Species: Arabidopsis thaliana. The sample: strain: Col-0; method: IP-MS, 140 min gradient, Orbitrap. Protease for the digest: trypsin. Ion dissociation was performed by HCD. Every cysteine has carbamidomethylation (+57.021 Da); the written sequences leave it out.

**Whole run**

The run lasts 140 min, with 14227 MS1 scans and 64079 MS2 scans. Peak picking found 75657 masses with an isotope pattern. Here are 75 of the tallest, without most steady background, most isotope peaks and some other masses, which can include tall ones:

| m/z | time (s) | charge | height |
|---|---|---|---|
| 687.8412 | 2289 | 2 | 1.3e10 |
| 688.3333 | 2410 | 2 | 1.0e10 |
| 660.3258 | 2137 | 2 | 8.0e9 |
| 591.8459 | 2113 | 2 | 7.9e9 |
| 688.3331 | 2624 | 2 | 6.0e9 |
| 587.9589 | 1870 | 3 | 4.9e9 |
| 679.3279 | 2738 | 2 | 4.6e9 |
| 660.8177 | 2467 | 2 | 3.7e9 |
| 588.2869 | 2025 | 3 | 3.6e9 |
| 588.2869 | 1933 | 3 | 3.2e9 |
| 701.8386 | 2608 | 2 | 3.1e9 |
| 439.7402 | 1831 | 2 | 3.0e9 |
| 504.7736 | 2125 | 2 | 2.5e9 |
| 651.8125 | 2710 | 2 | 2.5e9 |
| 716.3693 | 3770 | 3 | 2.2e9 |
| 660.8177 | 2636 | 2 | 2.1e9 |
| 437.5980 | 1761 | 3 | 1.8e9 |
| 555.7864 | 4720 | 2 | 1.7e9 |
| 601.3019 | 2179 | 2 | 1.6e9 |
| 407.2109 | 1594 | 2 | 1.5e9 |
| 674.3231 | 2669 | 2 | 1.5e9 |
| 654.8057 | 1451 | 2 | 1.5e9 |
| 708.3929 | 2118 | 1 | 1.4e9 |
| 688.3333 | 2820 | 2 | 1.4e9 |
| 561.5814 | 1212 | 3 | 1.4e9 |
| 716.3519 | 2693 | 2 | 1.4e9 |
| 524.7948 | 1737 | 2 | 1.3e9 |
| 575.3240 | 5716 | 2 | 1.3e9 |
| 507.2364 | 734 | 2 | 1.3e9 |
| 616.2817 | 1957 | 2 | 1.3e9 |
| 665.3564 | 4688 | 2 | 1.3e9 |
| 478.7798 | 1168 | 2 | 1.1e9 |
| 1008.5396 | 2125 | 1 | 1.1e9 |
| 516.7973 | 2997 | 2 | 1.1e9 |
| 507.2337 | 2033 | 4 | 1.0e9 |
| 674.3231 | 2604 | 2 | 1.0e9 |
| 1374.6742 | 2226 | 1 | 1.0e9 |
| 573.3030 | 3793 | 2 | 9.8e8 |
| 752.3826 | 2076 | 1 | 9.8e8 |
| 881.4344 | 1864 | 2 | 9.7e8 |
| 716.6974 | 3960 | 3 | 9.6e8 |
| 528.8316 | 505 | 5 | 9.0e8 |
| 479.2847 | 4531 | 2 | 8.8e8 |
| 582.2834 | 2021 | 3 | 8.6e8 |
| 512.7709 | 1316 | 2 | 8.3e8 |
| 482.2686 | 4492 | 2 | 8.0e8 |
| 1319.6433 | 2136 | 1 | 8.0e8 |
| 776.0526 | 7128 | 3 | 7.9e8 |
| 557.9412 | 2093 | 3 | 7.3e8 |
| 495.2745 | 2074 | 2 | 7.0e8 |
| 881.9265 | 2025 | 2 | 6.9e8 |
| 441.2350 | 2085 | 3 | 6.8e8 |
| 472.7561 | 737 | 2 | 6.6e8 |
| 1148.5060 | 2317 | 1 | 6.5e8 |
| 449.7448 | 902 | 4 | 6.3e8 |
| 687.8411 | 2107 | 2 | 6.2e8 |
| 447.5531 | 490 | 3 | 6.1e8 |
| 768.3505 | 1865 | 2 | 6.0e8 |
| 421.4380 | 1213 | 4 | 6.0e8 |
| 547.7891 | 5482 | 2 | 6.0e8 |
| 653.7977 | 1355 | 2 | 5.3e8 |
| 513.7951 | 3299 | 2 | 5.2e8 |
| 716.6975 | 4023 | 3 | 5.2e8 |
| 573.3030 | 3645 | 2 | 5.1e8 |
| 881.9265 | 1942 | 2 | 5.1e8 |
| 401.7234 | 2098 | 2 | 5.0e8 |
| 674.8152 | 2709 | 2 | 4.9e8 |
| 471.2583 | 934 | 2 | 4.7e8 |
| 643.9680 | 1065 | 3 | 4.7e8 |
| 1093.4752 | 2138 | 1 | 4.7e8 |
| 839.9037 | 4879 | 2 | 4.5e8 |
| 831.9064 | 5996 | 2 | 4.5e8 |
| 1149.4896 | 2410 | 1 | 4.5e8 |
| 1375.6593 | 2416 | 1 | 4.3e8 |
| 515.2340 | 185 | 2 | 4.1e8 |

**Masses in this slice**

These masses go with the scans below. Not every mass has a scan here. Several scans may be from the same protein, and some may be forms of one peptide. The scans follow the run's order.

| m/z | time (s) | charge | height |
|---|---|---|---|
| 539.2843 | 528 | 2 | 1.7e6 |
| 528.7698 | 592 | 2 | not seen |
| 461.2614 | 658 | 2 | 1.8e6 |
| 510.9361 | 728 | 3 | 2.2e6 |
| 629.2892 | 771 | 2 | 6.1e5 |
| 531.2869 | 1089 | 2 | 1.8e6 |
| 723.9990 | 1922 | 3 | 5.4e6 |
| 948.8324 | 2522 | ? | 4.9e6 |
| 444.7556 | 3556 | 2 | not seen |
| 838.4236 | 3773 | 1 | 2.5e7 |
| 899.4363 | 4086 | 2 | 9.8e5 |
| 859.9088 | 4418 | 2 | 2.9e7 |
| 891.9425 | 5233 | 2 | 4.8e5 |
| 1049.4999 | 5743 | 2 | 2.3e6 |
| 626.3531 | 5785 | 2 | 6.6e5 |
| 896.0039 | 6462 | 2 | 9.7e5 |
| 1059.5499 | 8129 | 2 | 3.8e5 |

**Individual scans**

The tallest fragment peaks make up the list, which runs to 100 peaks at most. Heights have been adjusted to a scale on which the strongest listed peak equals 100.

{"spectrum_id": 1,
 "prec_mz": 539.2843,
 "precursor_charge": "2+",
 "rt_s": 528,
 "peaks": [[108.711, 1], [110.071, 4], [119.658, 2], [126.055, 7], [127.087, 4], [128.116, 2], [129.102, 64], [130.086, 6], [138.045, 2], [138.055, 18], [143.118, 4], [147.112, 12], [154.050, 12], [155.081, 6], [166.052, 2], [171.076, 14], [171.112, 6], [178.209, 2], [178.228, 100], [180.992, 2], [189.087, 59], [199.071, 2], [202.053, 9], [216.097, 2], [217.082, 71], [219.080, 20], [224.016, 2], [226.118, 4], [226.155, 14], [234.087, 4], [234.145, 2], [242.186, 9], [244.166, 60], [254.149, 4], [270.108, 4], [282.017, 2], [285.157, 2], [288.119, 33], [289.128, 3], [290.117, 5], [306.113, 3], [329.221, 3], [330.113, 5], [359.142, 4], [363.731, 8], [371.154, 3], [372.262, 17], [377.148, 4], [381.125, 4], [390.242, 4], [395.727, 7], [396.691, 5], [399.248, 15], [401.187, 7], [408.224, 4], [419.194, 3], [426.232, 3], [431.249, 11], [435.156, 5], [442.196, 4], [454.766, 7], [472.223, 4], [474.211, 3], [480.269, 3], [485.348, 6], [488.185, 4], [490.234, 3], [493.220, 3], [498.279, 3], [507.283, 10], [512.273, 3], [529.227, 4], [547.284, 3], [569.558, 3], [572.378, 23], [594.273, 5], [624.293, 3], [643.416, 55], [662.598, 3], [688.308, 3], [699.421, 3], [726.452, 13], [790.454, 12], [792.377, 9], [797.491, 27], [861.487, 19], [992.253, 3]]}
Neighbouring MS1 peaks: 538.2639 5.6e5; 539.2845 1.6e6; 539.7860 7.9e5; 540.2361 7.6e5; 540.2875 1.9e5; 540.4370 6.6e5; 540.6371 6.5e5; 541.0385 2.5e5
Peak assignments:
m/z 147.112: y1
m/z 244.166: y2
m/z 372.262: y3
m/z 485.348: y4
m/z 572.378: y5
m/z 643.416: y6
m/z 790.454: y7
m/z 395.727: y7²⁺
m/z 861.487: y8
m/z 431.249: y8²⁺
m/z 217.082: b2
m/z 288.119: b3
m/z 435.156: b4
m/z 129.102: y1-H2O
m/z 130.086: y1-NH3
m/z 226.155: y2-H2O
m/z 726.452: y7-CH4SO
m/z 363.731: y7-CH4SO²⁺
m/z 797.491: y8-CH4SO
m/z 399.248: y8-CH4SO²⁺
m/z 199.071: b2-H2O
m/z 270.108: b3-H2O
m/z 371.154: b4-CH4SO
m/z 442.196: b5-CH4SO
m/z 488.185: b5-H2O
m/z 529.227: b6-CH4SO
m/z 189.087: a2
m/z 507.283: precursor-CH4SO²⁺
m/z 219.080: internal-AM(ox)
m/z 242.186: internal-LK
m/z 290.117: internal-AM(ox)A
m/z 306.113: internal-M(ox)AS
m/z 329.221: internal-SLK
m/z 377.148: internal-AM(ox)AS
m/z 419.194: internal-M(ox)ASL
Likeliest peptide: SEAM(ox)ASLKPK
Estimated confidence: 99%
Source protein: PWWP domain-containing protein 1 (PDP1, F4K4D6)

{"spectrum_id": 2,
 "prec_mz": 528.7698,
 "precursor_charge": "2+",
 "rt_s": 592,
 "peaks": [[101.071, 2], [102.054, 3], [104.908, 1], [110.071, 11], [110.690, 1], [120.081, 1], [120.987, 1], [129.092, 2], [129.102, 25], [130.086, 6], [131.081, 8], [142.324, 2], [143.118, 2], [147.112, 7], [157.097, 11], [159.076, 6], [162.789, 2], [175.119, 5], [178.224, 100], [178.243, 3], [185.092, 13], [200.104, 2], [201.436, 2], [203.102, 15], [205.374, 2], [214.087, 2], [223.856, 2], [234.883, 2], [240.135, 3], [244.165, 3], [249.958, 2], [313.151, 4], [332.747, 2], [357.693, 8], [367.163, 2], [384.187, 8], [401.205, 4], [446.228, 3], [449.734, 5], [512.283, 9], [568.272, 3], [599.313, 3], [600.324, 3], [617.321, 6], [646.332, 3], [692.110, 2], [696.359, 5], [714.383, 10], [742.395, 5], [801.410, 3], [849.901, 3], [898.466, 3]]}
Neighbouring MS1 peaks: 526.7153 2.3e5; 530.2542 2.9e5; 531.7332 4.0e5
Peak assignments:
m/z 147.112: y1
m/z 801.410: y7
m/z 401.205: y7²⁺
m/z 898.466: y8
m/z 449.734: y8²⁺
m/z 159.076: b2
m/z 568.272: b6
m/z 129.102: y1-H2O
m/z 130.086: y1-NH3
m/z 131.081: a2
m/z 102.054: immonium E
Likeliest peptide: TGPNTPNVEK
Estimated confidence: 60%
Source protein: hypothetical protein (AT9943_LOCUS1603, A0A7G2DU62), if the peptide is right

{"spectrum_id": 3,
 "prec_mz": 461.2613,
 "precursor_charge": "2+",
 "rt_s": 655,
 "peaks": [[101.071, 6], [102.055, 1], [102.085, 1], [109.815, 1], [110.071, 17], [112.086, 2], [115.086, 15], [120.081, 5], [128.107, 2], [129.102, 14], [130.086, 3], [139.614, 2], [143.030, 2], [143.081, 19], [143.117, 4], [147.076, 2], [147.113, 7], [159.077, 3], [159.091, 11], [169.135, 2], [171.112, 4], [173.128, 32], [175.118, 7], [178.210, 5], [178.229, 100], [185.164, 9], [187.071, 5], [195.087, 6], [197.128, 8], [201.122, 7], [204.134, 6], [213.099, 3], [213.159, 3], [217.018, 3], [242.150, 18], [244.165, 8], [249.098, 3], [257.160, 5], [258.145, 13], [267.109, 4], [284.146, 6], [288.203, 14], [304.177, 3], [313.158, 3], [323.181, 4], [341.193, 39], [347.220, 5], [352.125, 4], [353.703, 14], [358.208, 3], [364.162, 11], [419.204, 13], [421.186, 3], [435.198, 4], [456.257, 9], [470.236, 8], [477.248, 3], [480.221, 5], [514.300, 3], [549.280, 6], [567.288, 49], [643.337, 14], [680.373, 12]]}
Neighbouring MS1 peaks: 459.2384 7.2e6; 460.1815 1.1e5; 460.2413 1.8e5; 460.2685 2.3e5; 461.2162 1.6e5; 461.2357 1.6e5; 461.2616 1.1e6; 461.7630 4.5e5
Peak assignments:
m/z 147.113: y1
m/z 204.134: y2
m/z 341.193: y3
m/z 470.236: y4
m/z 567.288: y5
m/z 284.146: y5²⁺
m/z 680.373: y6
m/z 143.081: b2
m/z 242.150: b3
m/z 129.102: y1-H2O
m/z 130.086: y1-NH3
m/z 323.181: y3-H2O
m/z 549.280: y5-H2O
m/z 115.086: a2
m/z 364.162: internal-PEH
m/z 477.248: internal-LPEH
m/z 102.055: immonium E
m/z 110.071: immonium H
Likeliest peptide: AAVLPEHGK
Estimated confidence: 99%
Source protein: PWWP domain-containing protein 1 (PDP1, F4K4D6)

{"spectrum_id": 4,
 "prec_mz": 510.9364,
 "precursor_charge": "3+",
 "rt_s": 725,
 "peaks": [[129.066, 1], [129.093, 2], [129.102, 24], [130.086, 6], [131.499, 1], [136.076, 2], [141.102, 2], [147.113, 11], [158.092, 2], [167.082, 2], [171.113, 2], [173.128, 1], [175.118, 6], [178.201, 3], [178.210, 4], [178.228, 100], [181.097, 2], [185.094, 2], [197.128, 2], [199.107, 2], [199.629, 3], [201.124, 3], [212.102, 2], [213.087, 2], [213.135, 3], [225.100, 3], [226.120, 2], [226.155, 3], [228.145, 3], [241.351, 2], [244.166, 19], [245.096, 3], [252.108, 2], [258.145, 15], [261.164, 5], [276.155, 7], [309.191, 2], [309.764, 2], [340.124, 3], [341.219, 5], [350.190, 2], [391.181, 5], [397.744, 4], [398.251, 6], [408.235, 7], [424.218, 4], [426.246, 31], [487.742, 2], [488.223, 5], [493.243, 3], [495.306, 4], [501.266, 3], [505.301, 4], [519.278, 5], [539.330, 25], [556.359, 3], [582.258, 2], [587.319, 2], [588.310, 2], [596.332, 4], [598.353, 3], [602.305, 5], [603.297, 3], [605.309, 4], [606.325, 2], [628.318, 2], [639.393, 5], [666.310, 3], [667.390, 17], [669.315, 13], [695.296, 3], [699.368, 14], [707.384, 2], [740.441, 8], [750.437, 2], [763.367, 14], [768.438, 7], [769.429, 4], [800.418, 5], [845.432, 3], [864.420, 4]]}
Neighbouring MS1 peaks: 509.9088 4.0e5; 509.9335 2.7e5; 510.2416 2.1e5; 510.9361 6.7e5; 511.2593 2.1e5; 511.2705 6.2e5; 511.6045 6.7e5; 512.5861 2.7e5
Peak assignments:
m/z 147.113: y1
m/z 276.155: y2
m/z 391.181: y3
m/z 519.278: y4
m/z 666.310: y5
m/z 763.367: y6
m/z 864.420: y7
m/z 228.145: b2
m/z 426.246: b4
m/z 539.330: b5
m/z 667.390: b6
m/z 768.438: b7
m/z 129.102: y1-H2O
m/z 130.086: y1-NH3
m/z 258.145: y2-H2O
m/z 501.266: y4-H2O
m/z 699.368: y6-CH4SO
m/z 800.418: y7-CH4SO
m/z 488.223: y8-NH3²⁺
m/z 408.235: b4-H2O
m/z 261.164: b5-H2O²⁺
m/z 398.251: a4
m/z 639.393: a6
m/z 740.441: a7
Likeliest peptide: RAPTLQTPM(ox)KDEK
Estimated confidence: 99%
Source protein: PWWP domain-containing protein 1 (PDP1, F4K4D6)

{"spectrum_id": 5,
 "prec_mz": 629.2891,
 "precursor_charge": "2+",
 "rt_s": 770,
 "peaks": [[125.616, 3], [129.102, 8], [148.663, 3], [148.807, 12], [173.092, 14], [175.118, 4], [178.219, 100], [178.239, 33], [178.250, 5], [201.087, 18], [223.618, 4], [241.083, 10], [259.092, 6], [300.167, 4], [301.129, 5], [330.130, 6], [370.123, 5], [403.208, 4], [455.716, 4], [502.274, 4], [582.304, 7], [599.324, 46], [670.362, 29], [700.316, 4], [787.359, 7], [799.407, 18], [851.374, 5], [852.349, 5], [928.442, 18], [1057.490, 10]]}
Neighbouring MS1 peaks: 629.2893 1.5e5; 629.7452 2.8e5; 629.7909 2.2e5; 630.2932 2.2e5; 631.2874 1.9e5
Peak assignments:
m/z 175.118: y1
m/z 403.208: y3
m/z 502.274: y4
m/z 599.324: y5
m/z 300.167: y5²⁺
m/z 670.362: y6
m/z 799.407: y7
m/z 928.442: y8
m/z 1057.490: y9
m/z 201.087: b2
m/z 330.130: b3
m/z 582.304: y5-NH3
m/z 455.716: y8-H2O²⁺
m/z 173.092: a2
m/z 241.083: internal-EE-H2O
m/z 259.092: internal-EE
Likeliest peptide: AEEEEAPVNNR
Estimated confidence: 99%
Source protein: Transcription factor GTE5, chloroplastic (GTE5, Q8H1D7)

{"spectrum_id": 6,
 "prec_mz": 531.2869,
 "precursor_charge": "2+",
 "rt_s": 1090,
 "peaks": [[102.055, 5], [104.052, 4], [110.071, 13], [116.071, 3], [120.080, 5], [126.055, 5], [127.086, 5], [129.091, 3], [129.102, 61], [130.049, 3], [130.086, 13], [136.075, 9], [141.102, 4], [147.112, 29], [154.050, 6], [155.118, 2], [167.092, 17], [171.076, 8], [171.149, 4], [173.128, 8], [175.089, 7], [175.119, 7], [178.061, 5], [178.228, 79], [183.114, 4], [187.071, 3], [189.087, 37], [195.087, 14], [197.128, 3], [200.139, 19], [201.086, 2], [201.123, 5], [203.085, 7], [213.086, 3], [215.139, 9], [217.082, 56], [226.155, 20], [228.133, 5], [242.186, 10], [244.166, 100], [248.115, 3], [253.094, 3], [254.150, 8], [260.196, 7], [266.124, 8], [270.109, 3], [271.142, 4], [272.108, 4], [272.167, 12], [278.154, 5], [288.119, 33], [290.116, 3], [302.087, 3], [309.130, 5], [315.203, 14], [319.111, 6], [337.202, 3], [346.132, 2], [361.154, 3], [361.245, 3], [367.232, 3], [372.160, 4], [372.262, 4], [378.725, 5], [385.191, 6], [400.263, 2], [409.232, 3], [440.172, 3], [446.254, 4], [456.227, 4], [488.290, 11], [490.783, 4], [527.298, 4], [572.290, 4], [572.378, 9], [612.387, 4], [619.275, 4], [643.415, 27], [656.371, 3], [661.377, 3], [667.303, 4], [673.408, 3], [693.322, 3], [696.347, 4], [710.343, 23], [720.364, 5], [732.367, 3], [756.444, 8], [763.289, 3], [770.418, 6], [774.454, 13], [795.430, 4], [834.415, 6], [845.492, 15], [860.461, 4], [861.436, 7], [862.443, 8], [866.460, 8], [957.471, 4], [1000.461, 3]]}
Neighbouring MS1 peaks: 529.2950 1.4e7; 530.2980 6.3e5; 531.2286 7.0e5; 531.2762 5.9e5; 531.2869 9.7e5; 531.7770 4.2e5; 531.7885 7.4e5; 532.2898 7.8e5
Relative to scan 1, this peptide measures about 15.99 Da lighter. Recurring here: that scan's b2, b3, y1, y2, y3, y5 and y6. Moved by the same mass: scan 1's y7 to 774.454, y8 to 845.492.
Peak assignments:
m/z 147.112: y1
m/z 244.166: y2
m/z 372.262: y3
m/z 572.378: y5
m/z 643.415: y6
m/z 774.454: y7
m/z 845.492: y8
m/z 217.082: b2
m/z 288.119: b3
m/z 129.102: y1-H2O
m/z 130.086: y1-NH3
m/z 226.155: y2-H2O
m/z 756.444: y7-H2O
m/z 378.725: y7-H2O²⁺
m/z 270.109: b3-H2O
m/z 189.087: a2
m/z 272.108: internal-MAS-H2O
m/z 290.116: internal-MAS
m/z 361.154: internal-AMAS
m/z 102.055: immonium E
m/z 104.052: immonium M
Likeliest peptide: SEAMASLKPK
Estimated confidence: 99%
Source protein: PWWP domain-containing protein 1 (PDP1, F4K4D6)

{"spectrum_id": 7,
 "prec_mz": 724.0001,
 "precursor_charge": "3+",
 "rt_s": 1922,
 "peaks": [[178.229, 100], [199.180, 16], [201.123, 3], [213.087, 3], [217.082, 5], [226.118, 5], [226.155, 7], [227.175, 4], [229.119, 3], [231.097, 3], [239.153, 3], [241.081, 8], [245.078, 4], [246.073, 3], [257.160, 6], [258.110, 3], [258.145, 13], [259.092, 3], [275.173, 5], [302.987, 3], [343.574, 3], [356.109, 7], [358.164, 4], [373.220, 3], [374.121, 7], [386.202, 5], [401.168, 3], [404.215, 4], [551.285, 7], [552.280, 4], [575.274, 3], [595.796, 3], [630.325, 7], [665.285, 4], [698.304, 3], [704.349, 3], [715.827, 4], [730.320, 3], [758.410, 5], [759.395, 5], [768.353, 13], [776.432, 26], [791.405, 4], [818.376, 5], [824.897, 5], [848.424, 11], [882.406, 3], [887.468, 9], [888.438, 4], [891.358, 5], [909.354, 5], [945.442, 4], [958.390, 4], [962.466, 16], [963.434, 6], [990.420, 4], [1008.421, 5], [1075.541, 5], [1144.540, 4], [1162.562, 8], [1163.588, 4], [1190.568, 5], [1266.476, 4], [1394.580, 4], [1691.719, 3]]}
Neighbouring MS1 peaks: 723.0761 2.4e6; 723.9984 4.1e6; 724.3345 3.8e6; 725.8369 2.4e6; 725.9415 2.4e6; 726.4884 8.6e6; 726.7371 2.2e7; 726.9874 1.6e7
Peak assignments:
m/z 275.173: y2
m/z 404.215: y3
m/z 551.285: y4
m/z 776.432: y6
m/z 1162.562: y9
m/z 882.406: y14²⁺
m/z 665.285: b5
m/z 909.354: b7
m/z 1008.421: b8
m/z 1394.580: b11
m/z 257.160: y2-H2O
m/z 258.145: y2-NH3
m/z 386.202: y3-H2O
m/z 758.410: y6-H2O
m/z 759.395: y6-NH3
m/z 887.468: y7-NH3
m/z 990.420: b8-H2O
m/z 356.109: internal-EED-H2O
m/z 358.164: internal-EVE
m/z 374.121: internal-EED
m/z 630.325: internal-PKFEQ
Likeliest peptide: YDKEEDEVEEQPKFEQK
Estimated confidence: 99%
Source protein: At3g57000 (F24I3.80, Q9M1J8)

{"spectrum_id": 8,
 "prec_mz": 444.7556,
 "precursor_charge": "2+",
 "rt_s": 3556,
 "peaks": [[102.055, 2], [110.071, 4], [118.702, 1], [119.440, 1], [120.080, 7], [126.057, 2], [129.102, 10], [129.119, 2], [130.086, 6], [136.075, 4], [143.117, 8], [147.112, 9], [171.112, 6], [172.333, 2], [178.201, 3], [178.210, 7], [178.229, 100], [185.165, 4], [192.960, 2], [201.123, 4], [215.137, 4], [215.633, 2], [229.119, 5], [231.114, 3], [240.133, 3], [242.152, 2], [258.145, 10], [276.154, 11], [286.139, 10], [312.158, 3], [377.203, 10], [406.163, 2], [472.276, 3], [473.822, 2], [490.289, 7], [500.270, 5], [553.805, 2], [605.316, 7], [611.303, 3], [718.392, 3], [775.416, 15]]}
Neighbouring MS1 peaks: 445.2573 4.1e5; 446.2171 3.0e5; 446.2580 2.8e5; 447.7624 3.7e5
Peak assignments:
m/z 147.112: y1
m/z 276.154: y2
m/z 377.203: y3
m/z 490.289: y4
m/z 718.392: y6
m/z 775.416: y7
m/z 171.112: b2
m/z 286.139: b3
m/z 129.102: y1-H2O
m/z 130.086: y1-NH3
m/z 472.276: y4-H2O
m/z 143.117: a2
m/z 258.145: a3
m/z 102.055: immonium E
Likeliest peptide: LGDIITEK
Estimated confidence: 90%

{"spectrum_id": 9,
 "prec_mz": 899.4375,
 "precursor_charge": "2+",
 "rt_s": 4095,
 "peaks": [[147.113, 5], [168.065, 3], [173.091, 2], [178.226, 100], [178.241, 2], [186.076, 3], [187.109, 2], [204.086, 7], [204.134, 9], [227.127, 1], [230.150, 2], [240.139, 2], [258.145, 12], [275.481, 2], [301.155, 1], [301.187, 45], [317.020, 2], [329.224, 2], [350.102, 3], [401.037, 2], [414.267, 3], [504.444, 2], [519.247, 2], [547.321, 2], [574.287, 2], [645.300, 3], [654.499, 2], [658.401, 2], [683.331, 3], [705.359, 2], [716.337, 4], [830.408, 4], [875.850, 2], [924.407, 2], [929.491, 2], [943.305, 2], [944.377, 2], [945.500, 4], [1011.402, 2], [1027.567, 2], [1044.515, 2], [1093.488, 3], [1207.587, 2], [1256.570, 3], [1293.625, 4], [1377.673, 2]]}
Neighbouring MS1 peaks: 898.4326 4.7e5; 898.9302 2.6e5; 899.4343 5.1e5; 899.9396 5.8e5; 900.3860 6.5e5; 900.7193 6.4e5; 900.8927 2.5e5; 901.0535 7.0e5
Peak assignments:
m/z 147.113: y1
m/z 204.134: y2
m/z 301.187: y3
m/z 414.267: y4
m/z 945.500: y10
m/z 1207.587: y12
m/z 258.145: b3
m/z 924.407: b9
m/z 187.109: y2-NH3
m/z 230.150: a3
m/z 350.102: internal-SM(ox)D
Likeliest peptide: SGIVSM(ox)DFASSNTAIPGK
Estimated confidence: 90%
Source protein: PWWP domain-containing protein 1 (PDP1, F4K4D6)

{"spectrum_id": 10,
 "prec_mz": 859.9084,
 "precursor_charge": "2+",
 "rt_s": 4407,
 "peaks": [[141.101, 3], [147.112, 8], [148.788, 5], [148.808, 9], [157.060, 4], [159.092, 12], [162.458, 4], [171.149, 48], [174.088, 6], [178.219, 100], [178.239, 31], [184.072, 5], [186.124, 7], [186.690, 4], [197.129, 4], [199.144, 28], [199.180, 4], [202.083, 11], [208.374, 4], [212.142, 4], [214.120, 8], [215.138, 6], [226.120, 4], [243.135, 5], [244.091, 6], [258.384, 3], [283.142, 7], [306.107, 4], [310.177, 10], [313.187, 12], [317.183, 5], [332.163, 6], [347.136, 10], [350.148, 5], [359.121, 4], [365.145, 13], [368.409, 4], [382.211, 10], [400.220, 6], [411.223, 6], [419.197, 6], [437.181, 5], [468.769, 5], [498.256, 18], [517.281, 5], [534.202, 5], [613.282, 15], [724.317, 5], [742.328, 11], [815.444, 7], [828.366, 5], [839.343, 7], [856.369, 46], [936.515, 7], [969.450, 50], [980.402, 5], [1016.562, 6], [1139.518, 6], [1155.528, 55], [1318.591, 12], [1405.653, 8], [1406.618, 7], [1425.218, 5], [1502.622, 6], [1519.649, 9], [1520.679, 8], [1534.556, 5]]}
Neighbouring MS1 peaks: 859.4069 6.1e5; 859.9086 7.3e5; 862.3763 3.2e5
Peak assignments: no assignments
Likeliest peptide: not identified
Several fragments fit a peptide of similar m/z: VVNSYWLNEDSTYK, charge 2, m/z 859.41; its peaks: y1 147.112, b2 199.144, y2 310.177, b3 313.187, b4 400.220, y3 411.223, y4 498.256, y5 613.282, y6 742.328, y7 856.369, y8 969.450, y9 1155.528, y10 1318.591

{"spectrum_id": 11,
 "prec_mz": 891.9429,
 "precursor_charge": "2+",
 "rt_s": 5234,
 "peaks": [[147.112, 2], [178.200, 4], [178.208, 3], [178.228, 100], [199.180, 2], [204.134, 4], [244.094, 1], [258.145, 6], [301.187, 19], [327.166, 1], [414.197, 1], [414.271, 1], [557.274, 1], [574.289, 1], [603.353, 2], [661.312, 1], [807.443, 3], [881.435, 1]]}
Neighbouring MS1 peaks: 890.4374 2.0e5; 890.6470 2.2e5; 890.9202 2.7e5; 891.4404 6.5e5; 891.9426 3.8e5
Peak assignments:
m/z 147.112: y1
m/z 204.134: y2
m/z 301.187: y3
m/z 414.271: y4
m/z 258.145: b3
m/z 661.312: y13-NH3²⁺
m/z 557.274: b6-H2O
Likeliest peptide: SGIVSMDFASSNTAIPGK with an M+1 precursor
Estimated confidence: 90%
Source protein: PWWP domain-containing protein 1 (PDP1, F4K4D6)

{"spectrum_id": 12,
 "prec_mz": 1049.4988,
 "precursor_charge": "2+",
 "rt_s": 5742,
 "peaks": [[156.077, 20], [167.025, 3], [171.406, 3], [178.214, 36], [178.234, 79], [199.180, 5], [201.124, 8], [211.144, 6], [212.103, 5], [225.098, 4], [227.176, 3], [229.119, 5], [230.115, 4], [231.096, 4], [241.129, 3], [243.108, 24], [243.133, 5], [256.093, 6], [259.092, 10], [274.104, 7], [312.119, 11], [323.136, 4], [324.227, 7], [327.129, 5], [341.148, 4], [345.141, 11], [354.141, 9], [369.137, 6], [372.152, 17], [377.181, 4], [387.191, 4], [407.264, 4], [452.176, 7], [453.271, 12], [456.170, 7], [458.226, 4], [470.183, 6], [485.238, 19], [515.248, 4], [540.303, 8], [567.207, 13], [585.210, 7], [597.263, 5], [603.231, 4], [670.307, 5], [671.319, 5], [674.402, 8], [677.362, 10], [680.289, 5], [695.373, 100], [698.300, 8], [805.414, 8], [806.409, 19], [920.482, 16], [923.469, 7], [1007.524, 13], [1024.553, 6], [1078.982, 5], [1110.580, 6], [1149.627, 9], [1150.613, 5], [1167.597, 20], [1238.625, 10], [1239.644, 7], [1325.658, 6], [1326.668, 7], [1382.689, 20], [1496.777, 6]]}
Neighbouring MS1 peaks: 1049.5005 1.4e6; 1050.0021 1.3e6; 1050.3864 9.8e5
Peak assignments:
m/z 156.077: y1
m/z 243.108: y2
m/z 372.152: y3
m/z 485.238: y4
m/z 695.373: y6
m/z 1110.580: y10
m/z 1167.597: y11
m/z 1238.625: y12
m/z 1325.658: y13
m/z 1382.689: y14
m/z 259.092: b2
m/z 603.231: b6
m/z 225.098: y2-H2O
m/z 354.141: y3-H2O
m/z 677.362: y6-H2O
m/z 805.414: y7-H2O
m/z 806.409: y7-NH3
m/z 312.119: b3-H2O
m/z 369.137: b4-H2O
m/z 470.183: b5-H2O
m/z 585.210: b6-H2O
m/z 698.300: b7-H2O
m/z 231.096: a2
m/z 199.180: internal-LL-CO
m/z 201.124: internal-SL
m/z 211.144: internal-PL
m/z 212.103: internal-AGT-H2O
m/z 227.176: internal-LL
m/z 229.119: internal-DL
m/z 230.115: internal-AGT
m/z 243.133: internal-LE
m/z 256.093: internal-GTD-H2O
m/z 274.104: internal-GTD
m/z 324.227: internal-PLL
m/z 345.141: internal-AGTD
m/z 453.271: internal-PLLE
m/z 540.303: internal-PLLES
m/z 1326.668: y13 iso1
Likeliest peptide: EEAGTDLGSAGSSLQPLLESH
Estimated confidence: 99%
Source protein: PWWP domain-containing protein 1 (PDP1, F4K4D6)

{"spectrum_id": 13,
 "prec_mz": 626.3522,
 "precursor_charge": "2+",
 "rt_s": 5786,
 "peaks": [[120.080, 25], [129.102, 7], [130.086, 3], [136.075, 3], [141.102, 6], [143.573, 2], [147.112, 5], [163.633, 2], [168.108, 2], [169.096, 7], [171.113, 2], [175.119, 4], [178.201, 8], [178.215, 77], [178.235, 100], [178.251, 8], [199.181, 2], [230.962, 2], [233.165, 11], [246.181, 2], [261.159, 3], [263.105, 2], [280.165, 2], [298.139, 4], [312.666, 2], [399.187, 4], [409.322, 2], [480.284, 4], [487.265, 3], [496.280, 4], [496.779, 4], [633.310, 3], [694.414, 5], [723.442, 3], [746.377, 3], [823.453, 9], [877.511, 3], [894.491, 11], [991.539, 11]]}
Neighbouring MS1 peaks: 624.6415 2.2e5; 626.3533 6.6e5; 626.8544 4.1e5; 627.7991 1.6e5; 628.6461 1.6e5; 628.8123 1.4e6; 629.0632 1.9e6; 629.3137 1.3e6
Peak assignments:
m/z 147.112: y1
m/z 246.181: y2
m/z 480.284: y4
m/z 694.414: y6
m/z 823.453: y7
m/z 894.491: y8
m/z 991.539: y9
m/z 496.280: y9²⁺
m/z 261.159: b2
m/z 129.102: y1-H2O
m/z 130.086: y1-NH3
m/z 233.165: a2
m/z 298.139: internal-PAE
m/z 399.187: internal-PAET
m/z 120.080: immonium F
m/z 496.779: y9²⁺ iso1
Likeliest peptide: FLPAETISFVK
Estimated confidence: 99%
Source protein: PWWP domain-containing protein 1 (PDP1, F4K4D6)

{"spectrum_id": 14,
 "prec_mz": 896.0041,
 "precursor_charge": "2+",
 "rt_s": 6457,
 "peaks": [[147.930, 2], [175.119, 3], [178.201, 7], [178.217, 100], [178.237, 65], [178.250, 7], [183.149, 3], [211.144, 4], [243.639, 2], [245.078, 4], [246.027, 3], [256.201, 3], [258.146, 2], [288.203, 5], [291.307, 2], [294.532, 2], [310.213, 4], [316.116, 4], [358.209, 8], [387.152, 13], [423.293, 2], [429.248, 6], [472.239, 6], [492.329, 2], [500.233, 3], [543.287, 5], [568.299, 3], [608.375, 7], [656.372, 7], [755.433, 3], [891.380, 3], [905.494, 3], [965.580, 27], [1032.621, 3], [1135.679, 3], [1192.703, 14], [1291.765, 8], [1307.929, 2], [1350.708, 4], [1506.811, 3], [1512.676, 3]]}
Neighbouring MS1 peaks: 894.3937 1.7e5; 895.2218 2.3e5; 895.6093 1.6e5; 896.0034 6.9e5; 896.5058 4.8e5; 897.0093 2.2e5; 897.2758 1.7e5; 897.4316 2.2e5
Peak assignments:
m/z 358.209: y3
m/z 429.248: y4
m/z 543.287: y5
m/z 656.372: y6
m/z 755.433: y7
m/z 965.580: y9
m/z 1135.679: y11
m/z 1192.703: y12
m/z 1291.765: y13
m/z 387.152: b4
m/z 500.233: b5
m/z 472.239: a5
m/z 310.213: internal-PIV
m/z 316.116: internal-AED
m/z 423.293: internal-IPIV
m/z 608.375: internal-PIVLNA
Likeliest peptide: AAEDIVGGIPIVLNAPNK
Estimated confidence: 99%
Source protein: At3g57000 (F24I3.80, Q9M1J8)

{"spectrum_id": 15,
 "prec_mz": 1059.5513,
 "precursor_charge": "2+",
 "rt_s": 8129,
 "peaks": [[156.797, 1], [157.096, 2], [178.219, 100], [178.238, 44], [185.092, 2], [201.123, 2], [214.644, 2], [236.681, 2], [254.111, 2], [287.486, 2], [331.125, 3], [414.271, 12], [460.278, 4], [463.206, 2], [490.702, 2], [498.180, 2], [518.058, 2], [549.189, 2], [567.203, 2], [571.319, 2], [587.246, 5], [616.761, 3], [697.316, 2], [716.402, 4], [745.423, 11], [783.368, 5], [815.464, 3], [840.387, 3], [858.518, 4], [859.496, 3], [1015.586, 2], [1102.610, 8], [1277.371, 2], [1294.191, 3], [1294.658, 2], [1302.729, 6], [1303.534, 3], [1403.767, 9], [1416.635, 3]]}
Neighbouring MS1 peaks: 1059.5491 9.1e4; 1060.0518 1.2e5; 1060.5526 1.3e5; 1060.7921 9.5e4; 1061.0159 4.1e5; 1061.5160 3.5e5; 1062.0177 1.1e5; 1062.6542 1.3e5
Peak assignments:
m/z 460.278: y4
m/z 716.402: y6
m/z 815.464: y7
m/z 1015.586: y9
m/z 1102.610: y10
m/z 1302.729: y12
m/z 1403.767: y13
m/z 331.125: b3
m/z 201.123: y2-NH3
m/z 571.319: y5-NH3
m/z 498.180: b5-NH3
m/z 697.316: b7-H2O
Likeliest peptide: QSDPSSLTSLSSIVQQLEAK
Estimated confidence: 90%
Source protein: SWIB complex BAF60b domain-containing protein (At4g22360, Q93YR5)

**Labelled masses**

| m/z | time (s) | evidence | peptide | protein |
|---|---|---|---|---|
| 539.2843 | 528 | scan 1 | SEAM(ox)ASLKPK | PDP1 |
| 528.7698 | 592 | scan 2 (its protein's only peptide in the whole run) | TGPNTPNVEK (uncertain) | hypothetical protein (A0A7G2DU62), if the peptide is right (rests on one peptide) |
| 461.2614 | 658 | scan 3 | AAVLPEHGK | PDP1 |
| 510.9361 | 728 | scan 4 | RAPTLQTPM(ox)KDEK | PDP1 |
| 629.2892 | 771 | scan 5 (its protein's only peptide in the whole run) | AEEEEAPVNNR | GTE5 (rests on one peptide) |
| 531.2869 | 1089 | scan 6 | SEAMASLKPK | PDP1 |
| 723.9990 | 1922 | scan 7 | YDKEEDEVEEQPKFEQK | F24I3.80 |
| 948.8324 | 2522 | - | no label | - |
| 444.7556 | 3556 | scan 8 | LGDIITEK | - |
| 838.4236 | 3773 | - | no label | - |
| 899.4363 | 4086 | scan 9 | SGIVSM(ox)DFASSNTAIPGK | PDP1 |
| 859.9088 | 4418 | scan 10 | no label | - |
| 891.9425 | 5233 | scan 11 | SGIVSMDFASSNTAIPGK with an M+1 precursor | PDP1 |
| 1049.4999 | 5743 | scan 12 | EEAGTDLGSAGSSLQPLLESH | PDP1 |
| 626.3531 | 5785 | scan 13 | FLPAETISFVK | PDP1 |
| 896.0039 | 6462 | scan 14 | AAEDIVGGIPIVLNAPNK | F24I3.80 |
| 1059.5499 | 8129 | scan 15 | QSDPSSLTSLSSIVQQLEAK | SWIB complex BAF60b domain-containing protein (Q93YR5) |

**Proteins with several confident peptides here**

- Scans 1, 3, 4, 6, 9, 11, 12 and 13: 6 peptides of PWWP domain-containing protein 1 (PDP1, F4K4D6). These scans cover residues 310-320, 460-490 and 517-556 of its 1072 residues.
- Scans 7 and 14: 2 peptides of At3g57000 (F24I3.80, Q9M1J8). These scans cover residues 19-35 and 69-86 of its 298 residues.